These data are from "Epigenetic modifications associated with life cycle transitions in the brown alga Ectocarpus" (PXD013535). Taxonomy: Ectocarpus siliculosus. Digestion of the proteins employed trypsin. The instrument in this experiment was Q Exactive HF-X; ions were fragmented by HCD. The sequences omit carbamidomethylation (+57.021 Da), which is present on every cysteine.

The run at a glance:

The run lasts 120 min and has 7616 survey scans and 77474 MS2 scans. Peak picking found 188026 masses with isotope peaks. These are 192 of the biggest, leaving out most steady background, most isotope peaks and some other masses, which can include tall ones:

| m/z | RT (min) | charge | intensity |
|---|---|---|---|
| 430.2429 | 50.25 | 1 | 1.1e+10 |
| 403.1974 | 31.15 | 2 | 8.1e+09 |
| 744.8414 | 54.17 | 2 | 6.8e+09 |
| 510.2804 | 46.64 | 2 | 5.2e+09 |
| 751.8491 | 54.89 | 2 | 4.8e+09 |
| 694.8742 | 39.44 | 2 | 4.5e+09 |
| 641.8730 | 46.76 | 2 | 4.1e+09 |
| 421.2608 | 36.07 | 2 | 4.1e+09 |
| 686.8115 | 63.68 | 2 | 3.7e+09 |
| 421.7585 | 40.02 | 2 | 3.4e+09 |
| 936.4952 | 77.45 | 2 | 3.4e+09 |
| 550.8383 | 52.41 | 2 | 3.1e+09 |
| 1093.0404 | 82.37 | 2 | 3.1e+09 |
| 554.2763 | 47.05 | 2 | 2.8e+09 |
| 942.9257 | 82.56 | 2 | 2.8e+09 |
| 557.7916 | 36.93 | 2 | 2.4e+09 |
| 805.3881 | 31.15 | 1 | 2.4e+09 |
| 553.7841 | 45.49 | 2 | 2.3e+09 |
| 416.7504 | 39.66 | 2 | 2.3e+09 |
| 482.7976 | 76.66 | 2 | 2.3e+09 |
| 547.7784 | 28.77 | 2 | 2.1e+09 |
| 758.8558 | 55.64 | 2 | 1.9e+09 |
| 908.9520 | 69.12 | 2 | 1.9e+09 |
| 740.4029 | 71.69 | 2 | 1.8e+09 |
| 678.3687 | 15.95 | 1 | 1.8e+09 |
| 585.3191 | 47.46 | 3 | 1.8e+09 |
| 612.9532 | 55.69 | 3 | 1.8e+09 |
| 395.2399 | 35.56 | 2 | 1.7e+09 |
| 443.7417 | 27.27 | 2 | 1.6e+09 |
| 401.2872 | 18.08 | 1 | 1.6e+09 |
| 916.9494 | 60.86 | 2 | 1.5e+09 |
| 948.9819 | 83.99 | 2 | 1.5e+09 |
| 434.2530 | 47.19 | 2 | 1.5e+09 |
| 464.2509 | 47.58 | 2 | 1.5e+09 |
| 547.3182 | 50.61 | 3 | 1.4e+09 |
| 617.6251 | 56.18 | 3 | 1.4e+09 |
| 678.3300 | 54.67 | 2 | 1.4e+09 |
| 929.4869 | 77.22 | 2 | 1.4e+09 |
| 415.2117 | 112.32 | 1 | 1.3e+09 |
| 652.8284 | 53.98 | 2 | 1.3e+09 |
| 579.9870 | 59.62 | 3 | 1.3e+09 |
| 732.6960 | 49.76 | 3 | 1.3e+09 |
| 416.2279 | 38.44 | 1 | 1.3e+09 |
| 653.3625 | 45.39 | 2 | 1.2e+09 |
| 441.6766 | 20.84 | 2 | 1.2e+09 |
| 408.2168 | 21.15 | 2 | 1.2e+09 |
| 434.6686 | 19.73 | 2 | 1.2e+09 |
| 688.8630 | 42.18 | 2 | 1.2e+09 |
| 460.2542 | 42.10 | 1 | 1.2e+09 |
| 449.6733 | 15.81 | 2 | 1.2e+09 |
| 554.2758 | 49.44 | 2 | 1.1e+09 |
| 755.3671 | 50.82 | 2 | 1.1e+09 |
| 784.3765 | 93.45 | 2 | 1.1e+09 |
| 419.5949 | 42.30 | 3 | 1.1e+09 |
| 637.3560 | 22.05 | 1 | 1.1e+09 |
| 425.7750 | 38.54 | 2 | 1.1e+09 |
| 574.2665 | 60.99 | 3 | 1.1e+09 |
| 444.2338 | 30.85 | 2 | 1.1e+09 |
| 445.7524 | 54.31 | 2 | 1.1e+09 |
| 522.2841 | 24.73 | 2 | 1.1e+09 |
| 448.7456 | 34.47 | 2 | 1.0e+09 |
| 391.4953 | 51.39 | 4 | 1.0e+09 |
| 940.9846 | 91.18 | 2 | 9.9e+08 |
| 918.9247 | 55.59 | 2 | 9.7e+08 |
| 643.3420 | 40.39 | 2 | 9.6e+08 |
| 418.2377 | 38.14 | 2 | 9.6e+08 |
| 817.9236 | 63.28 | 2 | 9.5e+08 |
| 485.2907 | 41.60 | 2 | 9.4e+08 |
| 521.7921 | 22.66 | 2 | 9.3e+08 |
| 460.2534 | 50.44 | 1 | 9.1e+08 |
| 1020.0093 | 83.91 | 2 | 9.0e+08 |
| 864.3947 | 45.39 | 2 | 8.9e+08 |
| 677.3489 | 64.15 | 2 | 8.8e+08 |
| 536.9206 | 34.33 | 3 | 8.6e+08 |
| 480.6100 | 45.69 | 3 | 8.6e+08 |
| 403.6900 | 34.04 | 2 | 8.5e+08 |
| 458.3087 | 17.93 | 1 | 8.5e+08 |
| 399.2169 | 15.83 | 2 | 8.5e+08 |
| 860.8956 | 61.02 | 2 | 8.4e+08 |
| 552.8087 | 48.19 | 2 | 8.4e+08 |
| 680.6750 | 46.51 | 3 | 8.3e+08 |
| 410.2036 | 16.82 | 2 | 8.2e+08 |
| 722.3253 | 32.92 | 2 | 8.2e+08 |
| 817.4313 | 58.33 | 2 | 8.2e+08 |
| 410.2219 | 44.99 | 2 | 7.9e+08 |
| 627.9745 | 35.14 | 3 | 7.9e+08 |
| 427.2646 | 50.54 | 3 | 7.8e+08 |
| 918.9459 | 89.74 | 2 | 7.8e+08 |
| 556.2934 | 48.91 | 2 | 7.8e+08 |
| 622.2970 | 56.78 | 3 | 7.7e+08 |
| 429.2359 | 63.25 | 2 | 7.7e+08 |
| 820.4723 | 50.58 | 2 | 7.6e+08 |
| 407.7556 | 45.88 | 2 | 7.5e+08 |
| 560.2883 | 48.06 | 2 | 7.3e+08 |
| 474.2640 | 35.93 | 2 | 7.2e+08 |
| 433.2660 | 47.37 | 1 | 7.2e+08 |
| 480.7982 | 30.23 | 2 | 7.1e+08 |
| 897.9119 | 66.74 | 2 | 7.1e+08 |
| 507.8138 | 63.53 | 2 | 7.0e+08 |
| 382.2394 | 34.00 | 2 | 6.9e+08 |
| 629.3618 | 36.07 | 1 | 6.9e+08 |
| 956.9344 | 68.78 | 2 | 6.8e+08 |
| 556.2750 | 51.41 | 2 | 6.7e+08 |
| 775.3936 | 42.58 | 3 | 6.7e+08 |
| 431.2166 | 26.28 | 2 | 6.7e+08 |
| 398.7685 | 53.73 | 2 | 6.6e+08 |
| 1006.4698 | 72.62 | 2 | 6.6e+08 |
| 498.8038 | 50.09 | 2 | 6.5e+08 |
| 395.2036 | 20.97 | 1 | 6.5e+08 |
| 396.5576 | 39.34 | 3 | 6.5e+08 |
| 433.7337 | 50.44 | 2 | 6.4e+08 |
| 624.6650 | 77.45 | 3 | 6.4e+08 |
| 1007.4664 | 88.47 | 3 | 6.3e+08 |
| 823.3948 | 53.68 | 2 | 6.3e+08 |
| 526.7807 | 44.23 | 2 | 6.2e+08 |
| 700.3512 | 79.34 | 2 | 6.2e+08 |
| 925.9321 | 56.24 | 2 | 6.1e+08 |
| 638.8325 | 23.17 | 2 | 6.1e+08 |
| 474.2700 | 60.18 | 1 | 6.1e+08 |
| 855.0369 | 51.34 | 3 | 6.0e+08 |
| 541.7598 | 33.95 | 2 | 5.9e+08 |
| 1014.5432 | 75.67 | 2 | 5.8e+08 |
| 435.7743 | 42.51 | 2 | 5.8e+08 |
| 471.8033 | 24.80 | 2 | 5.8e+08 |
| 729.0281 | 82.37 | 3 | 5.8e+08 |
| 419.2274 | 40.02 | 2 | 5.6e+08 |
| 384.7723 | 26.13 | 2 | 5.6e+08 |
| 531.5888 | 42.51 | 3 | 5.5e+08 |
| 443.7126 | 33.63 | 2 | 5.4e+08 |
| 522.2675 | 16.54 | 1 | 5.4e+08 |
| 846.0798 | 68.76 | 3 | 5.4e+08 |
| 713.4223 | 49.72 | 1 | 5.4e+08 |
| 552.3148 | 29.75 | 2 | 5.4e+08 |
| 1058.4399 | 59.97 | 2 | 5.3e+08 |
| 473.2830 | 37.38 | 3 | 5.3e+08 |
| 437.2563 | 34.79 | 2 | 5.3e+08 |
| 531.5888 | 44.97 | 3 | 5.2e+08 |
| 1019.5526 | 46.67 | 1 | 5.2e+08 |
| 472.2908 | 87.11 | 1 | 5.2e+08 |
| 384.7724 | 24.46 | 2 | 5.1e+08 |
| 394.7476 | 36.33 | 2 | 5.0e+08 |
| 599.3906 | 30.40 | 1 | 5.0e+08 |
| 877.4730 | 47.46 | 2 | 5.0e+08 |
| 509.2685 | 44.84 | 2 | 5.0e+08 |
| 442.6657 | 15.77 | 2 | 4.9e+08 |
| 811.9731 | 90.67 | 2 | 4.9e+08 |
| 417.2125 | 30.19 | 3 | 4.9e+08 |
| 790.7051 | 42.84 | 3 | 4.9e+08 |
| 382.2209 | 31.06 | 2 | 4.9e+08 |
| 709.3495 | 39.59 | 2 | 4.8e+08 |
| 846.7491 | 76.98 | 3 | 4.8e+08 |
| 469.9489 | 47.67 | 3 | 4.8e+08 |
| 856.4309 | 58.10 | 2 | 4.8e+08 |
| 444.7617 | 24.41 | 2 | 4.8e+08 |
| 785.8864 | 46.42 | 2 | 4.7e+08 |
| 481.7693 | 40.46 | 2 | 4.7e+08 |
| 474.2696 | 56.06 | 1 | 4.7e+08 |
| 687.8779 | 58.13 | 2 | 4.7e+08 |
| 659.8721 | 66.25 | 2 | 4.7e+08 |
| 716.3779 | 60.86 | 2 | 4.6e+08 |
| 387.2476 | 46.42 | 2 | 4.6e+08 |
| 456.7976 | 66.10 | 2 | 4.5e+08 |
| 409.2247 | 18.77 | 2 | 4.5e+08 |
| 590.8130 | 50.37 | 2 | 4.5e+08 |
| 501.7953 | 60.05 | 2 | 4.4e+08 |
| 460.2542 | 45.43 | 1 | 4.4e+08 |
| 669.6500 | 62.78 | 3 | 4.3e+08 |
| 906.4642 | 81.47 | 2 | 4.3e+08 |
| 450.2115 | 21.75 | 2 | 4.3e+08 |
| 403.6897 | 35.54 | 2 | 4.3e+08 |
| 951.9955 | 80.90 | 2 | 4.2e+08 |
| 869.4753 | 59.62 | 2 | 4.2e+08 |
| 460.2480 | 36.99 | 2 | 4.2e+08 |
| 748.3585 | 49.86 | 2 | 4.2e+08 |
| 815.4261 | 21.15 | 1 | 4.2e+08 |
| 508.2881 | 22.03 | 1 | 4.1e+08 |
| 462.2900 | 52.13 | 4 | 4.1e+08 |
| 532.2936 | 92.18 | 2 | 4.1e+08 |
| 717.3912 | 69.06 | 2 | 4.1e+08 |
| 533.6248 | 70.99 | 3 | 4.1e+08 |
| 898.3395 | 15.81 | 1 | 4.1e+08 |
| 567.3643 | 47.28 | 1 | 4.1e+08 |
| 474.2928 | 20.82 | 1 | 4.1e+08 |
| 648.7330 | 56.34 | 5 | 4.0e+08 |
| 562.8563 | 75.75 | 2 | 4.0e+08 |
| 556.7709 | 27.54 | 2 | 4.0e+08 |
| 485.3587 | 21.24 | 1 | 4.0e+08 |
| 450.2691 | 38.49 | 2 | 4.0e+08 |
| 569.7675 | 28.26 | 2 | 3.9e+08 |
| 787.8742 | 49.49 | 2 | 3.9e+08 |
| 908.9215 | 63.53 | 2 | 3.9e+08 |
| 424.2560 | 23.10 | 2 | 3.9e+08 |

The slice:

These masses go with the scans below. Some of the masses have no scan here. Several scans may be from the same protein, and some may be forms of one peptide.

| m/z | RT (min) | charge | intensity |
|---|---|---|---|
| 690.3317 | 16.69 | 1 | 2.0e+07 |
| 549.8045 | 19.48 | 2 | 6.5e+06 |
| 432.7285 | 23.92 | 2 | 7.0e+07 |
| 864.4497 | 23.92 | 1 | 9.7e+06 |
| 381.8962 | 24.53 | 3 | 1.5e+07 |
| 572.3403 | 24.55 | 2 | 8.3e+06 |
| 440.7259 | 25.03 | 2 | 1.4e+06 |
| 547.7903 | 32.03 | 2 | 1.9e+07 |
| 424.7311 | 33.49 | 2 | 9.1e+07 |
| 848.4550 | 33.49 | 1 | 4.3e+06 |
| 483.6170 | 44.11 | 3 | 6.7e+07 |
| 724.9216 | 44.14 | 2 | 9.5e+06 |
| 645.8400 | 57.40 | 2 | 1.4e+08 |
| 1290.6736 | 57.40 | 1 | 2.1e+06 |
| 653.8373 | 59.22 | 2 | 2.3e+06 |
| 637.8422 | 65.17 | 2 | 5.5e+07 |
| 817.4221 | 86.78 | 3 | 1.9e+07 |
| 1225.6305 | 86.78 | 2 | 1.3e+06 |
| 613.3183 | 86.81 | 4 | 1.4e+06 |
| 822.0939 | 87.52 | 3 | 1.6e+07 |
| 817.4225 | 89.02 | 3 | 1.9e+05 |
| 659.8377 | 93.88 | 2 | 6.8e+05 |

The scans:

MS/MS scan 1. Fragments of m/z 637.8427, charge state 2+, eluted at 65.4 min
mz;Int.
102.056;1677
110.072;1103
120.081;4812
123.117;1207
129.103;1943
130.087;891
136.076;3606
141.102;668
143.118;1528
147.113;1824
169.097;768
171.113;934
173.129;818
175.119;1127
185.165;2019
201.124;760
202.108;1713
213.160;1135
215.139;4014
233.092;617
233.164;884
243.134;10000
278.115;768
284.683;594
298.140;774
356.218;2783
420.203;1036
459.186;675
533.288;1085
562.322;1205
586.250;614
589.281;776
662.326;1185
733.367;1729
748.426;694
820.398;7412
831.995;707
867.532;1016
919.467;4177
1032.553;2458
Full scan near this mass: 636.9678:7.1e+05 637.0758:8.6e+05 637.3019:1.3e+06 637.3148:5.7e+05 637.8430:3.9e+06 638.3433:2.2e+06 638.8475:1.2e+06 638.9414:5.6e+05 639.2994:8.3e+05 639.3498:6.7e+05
Best candidate: LEIVSAELGGMR
Conf.: almost certain, 99%
Alternative assignments: -
Ion assignments: 243.134 (b2) | 820.398 (y8) | 919.467 (y9) | 215.139 (a2) | 356.218 (b3) | 1032.553 (y10) | 185.165 (IV-CO internal) | 733.367 (y7) | 102.056 (immonium E) | 143.118 (LG-CO internal) | 662.326 (y6) | 213.160 (IV internal) | 175.119 (y1) | 533.288 (y5) | 420.203 (y4) | 171.113 (LG internal)

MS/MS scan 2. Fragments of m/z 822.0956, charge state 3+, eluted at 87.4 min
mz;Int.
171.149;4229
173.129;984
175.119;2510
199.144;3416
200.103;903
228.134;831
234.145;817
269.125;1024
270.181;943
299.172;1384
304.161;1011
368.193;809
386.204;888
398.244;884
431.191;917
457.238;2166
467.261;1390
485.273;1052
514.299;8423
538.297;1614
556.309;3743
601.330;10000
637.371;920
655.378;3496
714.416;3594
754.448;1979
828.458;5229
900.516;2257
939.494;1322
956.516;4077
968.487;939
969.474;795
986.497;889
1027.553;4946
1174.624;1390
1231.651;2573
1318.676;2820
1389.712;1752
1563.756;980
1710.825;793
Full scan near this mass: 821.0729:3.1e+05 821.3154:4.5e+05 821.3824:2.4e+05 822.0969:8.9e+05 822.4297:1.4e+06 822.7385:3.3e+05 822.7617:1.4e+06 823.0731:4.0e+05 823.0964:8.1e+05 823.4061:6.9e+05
Best candidate: no confident match

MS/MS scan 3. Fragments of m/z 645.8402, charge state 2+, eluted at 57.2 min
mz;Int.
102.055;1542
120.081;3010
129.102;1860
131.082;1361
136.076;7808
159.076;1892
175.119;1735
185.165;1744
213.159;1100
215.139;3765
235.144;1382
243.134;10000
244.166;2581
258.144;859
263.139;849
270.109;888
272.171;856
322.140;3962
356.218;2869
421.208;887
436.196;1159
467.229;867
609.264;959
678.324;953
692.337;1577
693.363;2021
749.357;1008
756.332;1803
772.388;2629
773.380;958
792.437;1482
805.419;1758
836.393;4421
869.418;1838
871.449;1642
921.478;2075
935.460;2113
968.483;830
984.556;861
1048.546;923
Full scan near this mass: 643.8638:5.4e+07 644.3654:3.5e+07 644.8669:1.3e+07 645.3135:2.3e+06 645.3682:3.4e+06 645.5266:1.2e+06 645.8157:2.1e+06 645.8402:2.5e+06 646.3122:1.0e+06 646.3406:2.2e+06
Compared with scan 1, this peptide measures about 15.99 Da heavier. The peaks in common include that scan's b2, b3 and y1. Shifted by that mass: that scan's y4 to 436.196, y6 to 678.324, y7 to 749.357, y8 to 836.393, y9 to 935.460.
Best candidate: LEIVSAELGGM[+15.9949]R
Conf.: almost certain, 99%
Alternative assignments: -
Ion assignments: 243.134 (b2) | 836.393 (y8) | 215.139 (a2) | 356.218 (b3) | 935.460 (y9) | 175.119 (y1) | 102.055 (immonium E) | 436.196 (y4) | 749.357 (y7) | 678.324 (y6) | 1048.546 (y10) | 258.144 (VSA internal)

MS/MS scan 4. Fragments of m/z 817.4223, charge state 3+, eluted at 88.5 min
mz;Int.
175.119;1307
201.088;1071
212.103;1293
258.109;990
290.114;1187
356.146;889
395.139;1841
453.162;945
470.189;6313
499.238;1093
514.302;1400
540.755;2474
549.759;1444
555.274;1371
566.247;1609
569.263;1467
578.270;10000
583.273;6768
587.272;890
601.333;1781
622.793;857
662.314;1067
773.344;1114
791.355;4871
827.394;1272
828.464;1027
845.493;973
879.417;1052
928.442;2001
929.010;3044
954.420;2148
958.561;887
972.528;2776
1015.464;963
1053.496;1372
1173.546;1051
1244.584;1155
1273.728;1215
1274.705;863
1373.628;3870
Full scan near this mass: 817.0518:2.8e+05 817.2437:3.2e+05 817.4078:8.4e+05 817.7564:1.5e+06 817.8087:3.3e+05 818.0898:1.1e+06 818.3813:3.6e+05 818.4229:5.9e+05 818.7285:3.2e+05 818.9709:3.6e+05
Best candidate: VVAGASAVVFCASGFAQNLSPIER
Conf.: about even, 60%
Alternative assignments: anything else, about even, 40%
Ion assignments: 601.333 (y5) | 514.302 (y4) | 175.119 (y1) | 828.464 (y7)

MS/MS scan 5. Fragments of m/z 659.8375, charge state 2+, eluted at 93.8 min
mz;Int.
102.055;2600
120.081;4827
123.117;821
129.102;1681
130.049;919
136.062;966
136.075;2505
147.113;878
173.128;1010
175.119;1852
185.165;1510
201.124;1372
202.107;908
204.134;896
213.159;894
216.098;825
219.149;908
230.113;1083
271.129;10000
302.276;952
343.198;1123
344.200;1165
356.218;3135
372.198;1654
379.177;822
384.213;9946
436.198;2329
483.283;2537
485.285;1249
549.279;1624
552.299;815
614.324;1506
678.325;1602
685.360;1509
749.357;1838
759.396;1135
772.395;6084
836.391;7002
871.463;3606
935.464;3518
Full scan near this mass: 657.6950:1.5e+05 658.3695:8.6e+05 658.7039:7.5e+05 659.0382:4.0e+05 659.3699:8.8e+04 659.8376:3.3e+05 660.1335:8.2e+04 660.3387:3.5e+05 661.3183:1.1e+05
Relative to scan 3, the neutral mass is about 27.99 Da heavier. Shared peaks include scan 3's y1, y4, y6, y7, y8 and y9. Shifted by that mass: that scan's b2 to 271.129, b3 to 384.213.
Best candidate: [+27.9949]-LEIVSAELGGM[+15.9949]R
Conf.: highly likely, 90%
Alternative assignments: -
Ion assignments: 271.129 (b2) | 384.213 (b3) | 836.391 (y8) | 772.395 (y8-CH4SO) | 871.463 (y9-CH4SO) | 935.464 (y9) | 356.218 (a3) | 102.055 (immonium E) | 483.283 (b4) | 436.198 (y4) | 175.119 (y1) | 749.357 (y7) | 372.198 (y4-CH4SO) | 549.279 (y5) | 678.325 (y6) | 185.165 (IV-CO internal) | 685.360 (y7-CH4SO) | 614.324 (y6-CH4SO) | 485.285 (y5-CH4SO) | 213.159 (IV internal) | 379.177 (y3) | 552.299 (b5-H2O)

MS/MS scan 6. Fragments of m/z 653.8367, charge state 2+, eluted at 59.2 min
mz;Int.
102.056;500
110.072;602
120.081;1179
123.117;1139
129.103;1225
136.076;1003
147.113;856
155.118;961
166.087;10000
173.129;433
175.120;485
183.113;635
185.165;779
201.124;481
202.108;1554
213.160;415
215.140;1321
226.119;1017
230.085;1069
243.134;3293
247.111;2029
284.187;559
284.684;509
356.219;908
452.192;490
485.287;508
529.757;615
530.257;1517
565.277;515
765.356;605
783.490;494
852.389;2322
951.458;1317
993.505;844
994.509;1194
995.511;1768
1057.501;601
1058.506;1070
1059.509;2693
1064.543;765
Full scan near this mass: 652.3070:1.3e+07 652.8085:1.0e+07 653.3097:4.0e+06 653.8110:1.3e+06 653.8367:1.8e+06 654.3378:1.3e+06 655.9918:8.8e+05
Relative to scan 1, the neutral mass is about 31.99 Da heavier. The peaks in common include scan 1's b2, b3 and y1. Moved by the same mass: scan 1's y4 to 452.192, y5 to 565.277, y7 to 765.356, y8 to 852.389, y9 to 951.458.
Best candidate: LEIVSAELGGM[+31.9898]R
Conf.: highly likely, 85%
Alternative assignments: anything else, less likely, 15%
Ion assignments: 243.134 (b2) | 852.389 (y8) | 215.140 (a2) | 951.458 (y9) | 356.219 (b3) | 1064.543 (y10) | 765.356 (y7) | 565.277 (y5) | 102.056 (immonium E) | 452.192 (y4) | 175.120 (y1)

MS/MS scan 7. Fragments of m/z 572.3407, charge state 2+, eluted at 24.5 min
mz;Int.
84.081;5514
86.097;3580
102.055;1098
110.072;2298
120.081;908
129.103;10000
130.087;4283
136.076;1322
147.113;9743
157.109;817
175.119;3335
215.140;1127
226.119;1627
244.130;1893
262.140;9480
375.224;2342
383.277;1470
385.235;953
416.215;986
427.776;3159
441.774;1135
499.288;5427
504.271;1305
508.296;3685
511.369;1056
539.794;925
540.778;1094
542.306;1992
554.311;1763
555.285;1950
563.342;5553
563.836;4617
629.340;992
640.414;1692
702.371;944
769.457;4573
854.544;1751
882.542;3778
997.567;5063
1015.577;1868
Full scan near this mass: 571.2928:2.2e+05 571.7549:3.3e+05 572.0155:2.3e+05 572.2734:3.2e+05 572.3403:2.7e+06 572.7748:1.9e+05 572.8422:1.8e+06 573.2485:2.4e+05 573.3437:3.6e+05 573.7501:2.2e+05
Best candidate: RLLKEEIDK
Conf.: almost certain, 99%
Alternative assignments: -
Ion assignments: 129.103 (y1-H2O) | 147.113 (y1) | 262.140 (y2) | 84.081 (immonium K-NH3) | 499.288 (b8^2) | 997.567 (b8) | 769.457 (b6) | 130.087 (y1-NH3) | 882.542 (b7) | 86.097 (immonium L/I) | 375.224 (y3) | 244.130 (y2-H2O) | 854.544 (a7) | 640.414 (b5) | 383.277 (b3) | 504.271 (y4) | 441.774 (b7^2) | 102.055 (immonium E) | 511.369 (b4) | 385.235 (b6^2)

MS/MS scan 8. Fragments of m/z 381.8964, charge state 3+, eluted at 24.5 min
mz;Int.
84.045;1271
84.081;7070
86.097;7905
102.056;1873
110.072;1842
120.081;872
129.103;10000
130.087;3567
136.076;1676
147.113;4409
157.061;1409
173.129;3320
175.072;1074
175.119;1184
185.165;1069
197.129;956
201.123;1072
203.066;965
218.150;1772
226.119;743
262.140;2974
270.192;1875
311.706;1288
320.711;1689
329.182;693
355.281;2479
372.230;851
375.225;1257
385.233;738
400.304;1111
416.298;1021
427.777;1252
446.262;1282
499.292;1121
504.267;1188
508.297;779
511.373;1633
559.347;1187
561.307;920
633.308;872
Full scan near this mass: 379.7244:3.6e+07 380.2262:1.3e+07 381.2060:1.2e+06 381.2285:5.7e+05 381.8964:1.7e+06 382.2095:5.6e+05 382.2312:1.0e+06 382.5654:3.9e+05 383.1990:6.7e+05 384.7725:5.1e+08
Same neutral mass as scan 7, in a different charge state and at about the same time. Recurring here: scan 7's b4, b6^2, b8^2, y1, y2, y3 and y4.
Best candidate: RLLKEEIDK
Conf.: almost certain, 99%
Alternative assignments: -
Ion assignments: 129.103 (y1-H2O) | 86.097 (immonium L/I) | 84.081 (immonium K-NH3) | 147.113 (y1) | 130.087 (y1-NH3) | 262.140 (y2) | 355.281 (a3) | 270.192 (b2) | 102.056 (immonium E) | 320.711 (b5^2) | 511.373 (b4) | 311.706 (b5-H2O^2) | 84.045 (immonium E-H2O) | 375.225 (y3) | 504.267 (y4) | 499.292 (b8^2) | 633.308 (y5) | 385.233 (b6^2)

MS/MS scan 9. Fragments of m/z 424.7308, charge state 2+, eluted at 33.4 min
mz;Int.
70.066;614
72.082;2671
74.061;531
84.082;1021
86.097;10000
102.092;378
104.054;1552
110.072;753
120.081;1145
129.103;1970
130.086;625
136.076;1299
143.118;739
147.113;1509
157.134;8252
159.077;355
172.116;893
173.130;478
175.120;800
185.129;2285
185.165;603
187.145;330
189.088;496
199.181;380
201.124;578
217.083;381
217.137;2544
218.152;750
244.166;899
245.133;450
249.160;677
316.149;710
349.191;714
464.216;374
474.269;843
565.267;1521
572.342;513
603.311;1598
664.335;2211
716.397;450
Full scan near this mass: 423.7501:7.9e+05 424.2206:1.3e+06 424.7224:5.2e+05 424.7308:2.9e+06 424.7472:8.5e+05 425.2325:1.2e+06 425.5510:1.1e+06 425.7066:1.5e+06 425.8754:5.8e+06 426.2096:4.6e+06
Best candidate: AIVTDMAK
Conf.: almost certain, 99%
Alternative assignments: -
Ion assignments: 86.097 (immonium L/I) | 157.134 (a2) | 72.082 (immonium V) | 185.129 (b2) | 664.335 (y6) | 129.103 (y1-H2O) | 104.054 (immonium M) | 565.267 (y5) | 147.113 (y1) | 84.082 (immonium K-NH3) | 218.152 (y2) | 349.191 (y3) | 316.149 (VTD internal) | 130.086 (y1-NH3) | 201.124 (y2-NH3) | 74.061 (immonium T) | 189.088 (TD-CO internal) | 217.083 (TD internal) | 464.216 (y4)

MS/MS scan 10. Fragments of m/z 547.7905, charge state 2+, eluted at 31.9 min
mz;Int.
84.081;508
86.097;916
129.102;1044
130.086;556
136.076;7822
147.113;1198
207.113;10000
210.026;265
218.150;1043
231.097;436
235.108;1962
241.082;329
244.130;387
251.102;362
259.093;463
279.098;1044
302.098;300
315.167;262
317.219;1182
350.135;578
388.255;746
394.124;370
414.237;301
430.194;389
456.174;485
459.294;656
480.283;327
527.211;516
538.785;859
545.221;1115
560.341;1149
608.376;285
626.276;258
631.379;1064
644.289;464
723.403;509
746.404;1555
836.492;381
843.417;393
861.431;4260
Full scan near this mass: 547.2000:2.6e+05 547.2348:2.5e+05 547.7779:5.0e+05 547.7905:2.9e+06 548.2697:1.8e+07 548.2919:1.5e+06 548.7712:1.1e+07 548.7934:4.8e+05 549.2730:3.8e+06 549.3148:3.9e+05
Best candidate: EEIDKYGIK
Conf.: almost certain, 99%
Alternative assignments: -
Ion assignments: 136.076 (immonium Y) | 147.113 (y1) | 317.219 (y3) | 129.102 (y1-H2O) | 86.097 (immonium L/I) | 538.785 (prec-H2O^2) | 130.086 (y1-NH3) | 723.403 (y6) | 84.081 (immonium K-NH3) | 259.093 (b2) | 231.097 (a2) | 836.492 (y7) | 241.082 (b2-H2O) | 480.283 (y4) | 608.376 (y5)

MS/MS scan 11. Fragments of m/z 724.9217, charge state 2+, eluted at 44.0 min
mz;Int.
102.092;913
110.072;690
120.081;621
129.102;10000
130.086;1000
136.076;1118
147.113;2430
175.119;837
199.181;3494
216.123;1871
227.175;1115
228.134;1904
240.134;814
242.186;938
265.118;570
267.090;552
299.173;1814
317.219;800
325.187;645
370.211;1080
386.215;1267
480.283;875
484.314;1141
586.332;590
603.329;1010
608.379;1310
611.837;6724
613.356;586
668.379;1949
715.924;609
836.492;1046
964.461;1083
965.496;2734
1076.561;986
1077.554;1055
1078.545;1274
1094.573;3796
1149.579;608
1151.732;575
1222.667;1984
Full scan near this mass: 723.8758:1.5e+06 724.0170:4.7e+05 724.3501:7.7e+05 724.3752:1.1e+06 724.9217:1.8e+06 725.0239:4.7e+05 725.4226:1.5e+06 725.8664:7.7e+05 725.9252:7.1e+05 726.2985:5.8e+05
Against scan 10, the neutral mass is about 354.26 Da heavier. Shared peaks include that scan's y1, y3, y4, y5 and y7. Moved by the same mass: scan 10's b2 to 613.356 (b5 here).
Best candidate: LLKEEIDKYGIK
Conf.: almost certain, 99%
Alternative assignments: -
Ion assignments: 129.102 (y1-H2O) | 611.837 (y10^2) | 1094.573 (y9) | 199.181 (a2) | 147.113 (y1) | 1222.667 (y10) | 668.379 (y11^2) | 608.379 (y5) | 484.314 (b4) | 136.076 (immonium Y) | 227.175 (b2) | 1077.554 (y9-NH3) | 836.492 (y7) | 603.329 (y10-NH3^2) | 130.086 (y1-NH3) | 1076.561 (y9-H2O) | 242.186 (y2-H2O) | 480.283 (y4) | 317.219 (y3) | 715.924 (prec-H2O^2) | 613.356 (b5)

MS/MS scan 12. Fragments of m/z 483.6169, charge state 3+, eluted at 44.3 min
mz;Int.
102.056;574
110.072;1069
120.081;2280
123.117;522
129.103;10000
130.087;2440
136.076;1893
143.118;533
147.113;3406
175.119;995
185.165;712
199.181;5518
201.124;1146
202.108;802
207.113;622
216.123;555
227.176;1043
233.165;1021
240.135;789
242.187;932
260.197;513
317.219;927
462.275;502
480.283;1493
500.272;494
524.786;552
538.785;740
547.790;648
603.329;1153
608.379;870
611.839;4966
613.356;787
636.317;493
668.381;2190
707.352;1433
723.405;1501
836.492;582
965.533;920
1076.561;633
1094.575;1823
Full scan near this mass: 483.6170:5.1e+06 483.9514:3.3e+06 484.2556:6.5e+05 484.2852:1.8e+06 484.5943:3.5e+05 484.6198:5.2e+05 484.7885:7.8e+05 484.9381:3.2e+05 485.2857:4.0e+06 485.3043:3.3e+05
Same neutral mass as scan 11, at another charge and at about the same time. Shared peaks include that scan's y1, y3, y4, y5, y7, y9, y10^2 and y11^2.
Best candidate: LLKEEIDKYGIK
Conf.: almost certain, 99%
Alternative assignments: -
Ion assignments: 129.103 (y1-H2O) | 199.181 (a2) | 611.839 (y10^2) | 147.113 (y1) | 130.087 (y1-NH3) | 668.381 (y11^2) | 136.076 (immonium Y) | 1094.575 (y9) | 723.405 (y6) | 480.283 (y4) | 603.329 (y10-NH3^2) | 227.176 (b2) | 242.187 (y2-H2O) | 317.219 (y3) | 965.533 (y8) | 608.379 (y5) | 613.356 (b5) | 538.785 (y9-H2O^2) | 547.790 (y9^2) | 1076.561 (y9-H2O) | 836.492 (y7) | 102.056 (immonium E) | 260.197 (y2) | 462.275 (y4-H2O) | 500.272 (LKEE internal)

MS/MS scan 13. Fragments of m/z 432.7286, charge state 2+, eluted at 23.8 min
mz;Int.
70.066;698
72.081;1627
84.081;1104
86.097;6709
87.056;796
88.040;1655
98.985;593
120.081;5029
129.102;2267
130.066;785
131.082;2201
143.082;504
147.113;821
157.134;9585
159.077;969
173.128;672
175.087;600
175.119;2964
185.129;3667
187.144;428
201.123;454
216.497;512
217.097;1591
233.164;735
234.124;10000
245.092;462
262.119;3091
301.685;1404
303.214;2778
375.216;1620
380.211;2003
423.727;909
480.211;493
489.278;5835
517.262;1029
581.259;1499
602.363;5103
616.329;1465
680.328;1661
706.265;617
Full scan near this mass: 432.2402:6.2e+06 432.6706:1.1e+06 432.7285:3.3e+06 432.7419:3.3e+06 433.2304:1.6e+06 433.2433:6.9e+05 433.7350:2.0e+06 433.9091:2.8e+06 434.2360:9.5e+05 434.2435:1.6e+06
Relative to scan 9, this peptide measures about 16.00 Da heavier. The peaks in common include that scan's b2 and y1. Moved by the same mass: that scan's y4 to 480.211, y5 to 581.259, y6 to 680.328.
Best candidate: AIVTDM[+15.9949]AK
Conf.: almost certain, 99%
Alternative assignments: -
Ion assignments: 157.134 (a2) | 86.097 (immonium L/I) | 185.129 (b2) | 129.102 (y1-H2O) | 680.328 (y6) | 88.040 (immonium D) | 72.081 (immonium V) | 581.259 (y5) | 616.329 (y6-CH4SO) | 84.081 (immonium K-NH3) | 517.262 (y5-CH4SO) | 423.727 (prec-H2O^2) | 147.113 (y1) | 480.211 (y4) | 201.123 (y2-NH3)

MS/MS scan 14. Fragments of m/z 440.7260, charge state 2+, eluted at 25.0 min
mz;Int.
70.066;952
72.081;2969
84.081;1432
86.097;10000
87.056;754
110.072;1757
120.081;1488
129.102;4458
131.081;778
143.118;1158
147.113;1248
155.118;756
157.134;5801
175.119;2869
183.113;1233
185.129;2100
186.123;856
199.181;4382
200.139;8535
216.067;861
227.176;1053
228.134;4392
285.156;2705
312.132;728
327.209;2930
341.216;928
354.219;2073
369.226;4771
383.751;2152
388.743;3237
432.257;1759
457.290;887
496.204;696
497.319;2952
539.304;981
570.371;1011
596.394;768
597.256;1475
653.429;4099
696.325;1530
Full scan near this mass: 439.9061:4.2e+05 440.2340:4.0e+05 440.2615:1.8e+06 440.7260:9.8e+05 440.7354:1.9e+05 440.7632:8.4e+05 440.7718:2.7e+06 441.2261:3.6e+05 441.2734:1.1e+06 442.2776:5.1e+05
Relative to scan 9, this peptide measures about 31.99 Da heavier. Shared peaks include scan 9's b2 and y1. Shifted by that mass: that scan's y4 to 496.204, y5 to 597.256, y6 to 696.325.
Best candidate: AIVTDM[+31.9898]AK
Conf.: more likely than not, 75%
Alternative assignments: anything else, less likely, 25%
Ion assignments: 86.097 (immonium L/I) | 200.139 (y2-H2O) | 157.134 (a2) | 129.102 (y1-H2O) | 72.081 (immonium V) | 185.129 (b2) | 696.325 (y6) | 597.256 (y5) | 84.081 (immonium K-NH3) | 147.113 (y1) | 496.204 (y4)

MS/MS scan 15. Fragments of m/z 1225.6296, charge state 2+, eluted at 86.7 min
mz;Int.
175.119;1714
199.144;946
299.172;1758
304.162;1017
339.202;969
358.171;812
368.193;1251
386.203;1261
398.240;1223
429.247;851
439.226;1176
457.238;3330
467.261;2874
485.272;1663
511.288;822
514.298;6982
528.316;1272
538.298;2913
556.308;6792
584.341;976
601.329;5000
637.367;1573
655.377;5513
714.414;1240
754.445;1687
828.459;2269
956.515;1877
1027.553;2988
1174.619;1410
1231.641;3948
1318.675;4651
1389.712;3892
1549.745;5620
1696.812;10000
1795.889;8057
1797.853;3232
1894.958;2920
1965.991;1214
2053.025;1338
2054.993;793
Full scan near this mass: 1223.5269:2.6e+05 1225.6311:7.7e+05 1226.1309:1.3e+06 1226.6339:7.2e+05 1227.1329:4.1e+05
Best candidate: VVAGASAVVFCASGFAQNLSPIER
Conf.: almost certain, 99%
Alternative assignments: -
Ion assignments: 1696.812 (y15) | 1795.889 (y16) | 514.298 (y4) | 556.308 (b7) | 1549.745 (y14) | 655.377 (b8) | 601.329 (y5) | 1318.675 (y12) | 1231.641 (y11) | 1389.712 (y13) | 1027.553 (y9) | 1894.958 (y17) | 538.298 (b7-H2O) | 467.261 (b6-H2O) | 828.459 (y7) | 956.515 (y8) | 299.172 (VAGA internal) | 175.119 (y1) | 754.445 (b9) | 485.272 (b6) | 637.367 (b8-H2O) | 1174.619 (y10) | 2053.025 (y19) | 528.316 (a7) | 714.414 (y6) | 398.240 (b5) | 1965.991 (y18) | 304.162 (y2) | 199.144 (b2)

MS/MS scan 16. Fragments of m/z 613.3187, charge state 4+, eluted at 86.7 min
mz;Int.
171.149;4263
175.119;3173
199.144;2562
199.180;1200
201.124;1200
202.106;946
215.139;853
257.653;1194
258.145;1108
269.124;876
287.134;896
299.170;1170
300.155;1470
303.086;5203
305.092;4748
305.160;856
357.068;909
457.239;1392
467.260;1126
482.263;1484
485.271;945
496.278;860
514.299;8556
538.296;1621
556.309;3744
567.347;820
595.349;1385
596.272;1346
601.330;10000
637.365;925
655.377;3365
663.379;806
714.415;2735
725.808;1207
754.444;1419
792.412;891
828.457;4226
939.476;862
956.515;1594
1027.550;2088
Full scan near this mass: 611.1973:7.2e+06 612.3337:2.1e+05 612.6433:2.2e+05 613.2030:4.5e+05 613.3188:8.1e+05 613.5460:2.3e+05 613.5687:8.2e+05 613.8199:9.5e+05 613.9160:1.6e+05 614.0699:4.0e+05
Same neutral mass as scan 15, at another charge and at about the same time. The peaks in common include that scan's b9, y1, y4, y5, y6, y7, y8 and y9.
Best candidate: VVAGASAVVFCASGFAQNLSPIER
Conf.: almost certain, 99%
Alternative assignments: -
Ion assignments: 601.330 (y5) | 514.299 (y4) | 171.149 (a2) | 828.457 (y7) | 556.309 (b7) | 655.377 (b8) | 175.119 (y1) | 714.415 (y6) | 199.144 (b2) | 1027.550 (y9) | 538.296 (b7-H2O) | 956.515 (y8) | 754.444 (b9) | 201.124 (LS internal) | 257.653 (y4^2) | 299.170 (VAGA internal) | 467.260 (b6-H2O) | 258.145 (SAV internal) | 485.271 (b6) | 637.365 (b8-H2O) | 287.134 (y2-NH3)

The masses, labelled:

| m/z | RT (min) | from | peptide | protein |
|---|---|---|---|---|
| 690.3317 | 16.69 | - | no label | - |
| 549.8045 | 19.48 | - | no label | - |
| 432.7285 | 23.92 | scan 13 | AIVTDM[+15.9949]AK | NAD(P)-binding domain-containing protein (D7FIH3) |
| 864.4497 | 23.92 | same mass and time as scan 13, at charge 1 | AIVTDM[+15.9949]AK | NAD(P)-binding domain-containing protein (D7FIH3) |
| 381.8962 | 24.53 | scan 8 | RLLKEEIDK | NAD(P)-binding domain-containing protein (D7FIH3) |
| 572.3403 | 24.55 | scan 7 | RLLKEEIDK | NAD(P)-binding domain-containing protein (D7FIH3) |
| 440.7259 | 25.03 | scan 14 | AIVTDM[+31.9898]AK (uncertain) | NAD(P)-binding domain-containing protein (D7FIH3), if the peptide is right |
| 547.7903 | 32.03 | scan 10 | EEIDKYGIK | NAD(P)-binding domain-containing protein (D7FIH3) |
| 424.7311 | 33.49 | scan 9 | AIVTDMAK | NAD(P)-binding domain-containing protein (D7FIH3) |
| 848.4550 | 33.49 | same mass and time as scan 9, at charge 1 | AIVTDMAK | NAD(P)-binding domain-containing protein (D7FIH3) |
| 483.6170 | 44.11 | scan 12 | LLKEEIDKYGIK | NAD(P)-binding domain-containing protein (D7FIH3) |
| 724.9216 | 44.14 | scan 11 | LLKEEIDKYGIK | NAD(P)-binding domain-containing protein (D7FIH3) |
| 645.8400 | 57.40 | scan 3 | LEIVSAELGGM[+15.9949]R | NAD(P)-binding domain-containing protein (D7FIH3) |
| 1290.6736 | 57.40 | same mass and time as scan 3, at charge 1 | LEIVSAELGGM[+15.9949]R | NAD(P)-binding domain-containing protein (D7FIH3) |
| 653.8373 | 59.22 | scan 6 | LEIVSAELGGM[+31.9898]R | NAD(P)-binding domain-containing protein (D7FIH3) |
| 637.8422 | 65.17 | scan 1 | LEIVSAELGGMR | NAD(P)-binding domain-containing protein (D7FIH3) |
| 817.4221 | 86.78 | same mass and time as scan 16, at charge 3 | VVAGASAVVFCASGFAQNLSPIER | NAD(P)-binding domain-containing protein (D7FIH3) |
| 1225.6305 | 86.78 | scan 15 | VVAGASAVVFCASGFAQNLSPIER | NAD(P)-binding domain-containing protein (D7FIH3) |
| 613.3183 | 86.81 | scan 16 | VVAGASAVVFCASGFAQNLSPIER | NAD(P)-binding domain-containing protein (D7FIH3) |
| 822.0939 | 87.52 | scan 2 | no label | - |
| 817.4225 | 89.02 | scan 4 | VVAGASAVVFCASGFAQNLSPIER (uncertain) | NAD(P)-binding domain-containing protein (D7FIH3), if the peptide is right |
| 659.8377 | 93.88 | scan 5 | [+27.9949]-LEIVSAELGGM[+15.9949]R | NAD(P)-binding domain-containing protein (D7FIH3) |

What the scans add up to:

- Scans 1, 3, 5, 6, 7, 8, 9, 10, 11, 12, 13, 15 and 16: 6 peptides of NAD(P)-binding domain-containing protein (Esi_0120_0054, D7FIH3). These scans cover residues 612-619, 622-646 and 651-674 of its 928 residues. Scans 4 and 14 may belong here too.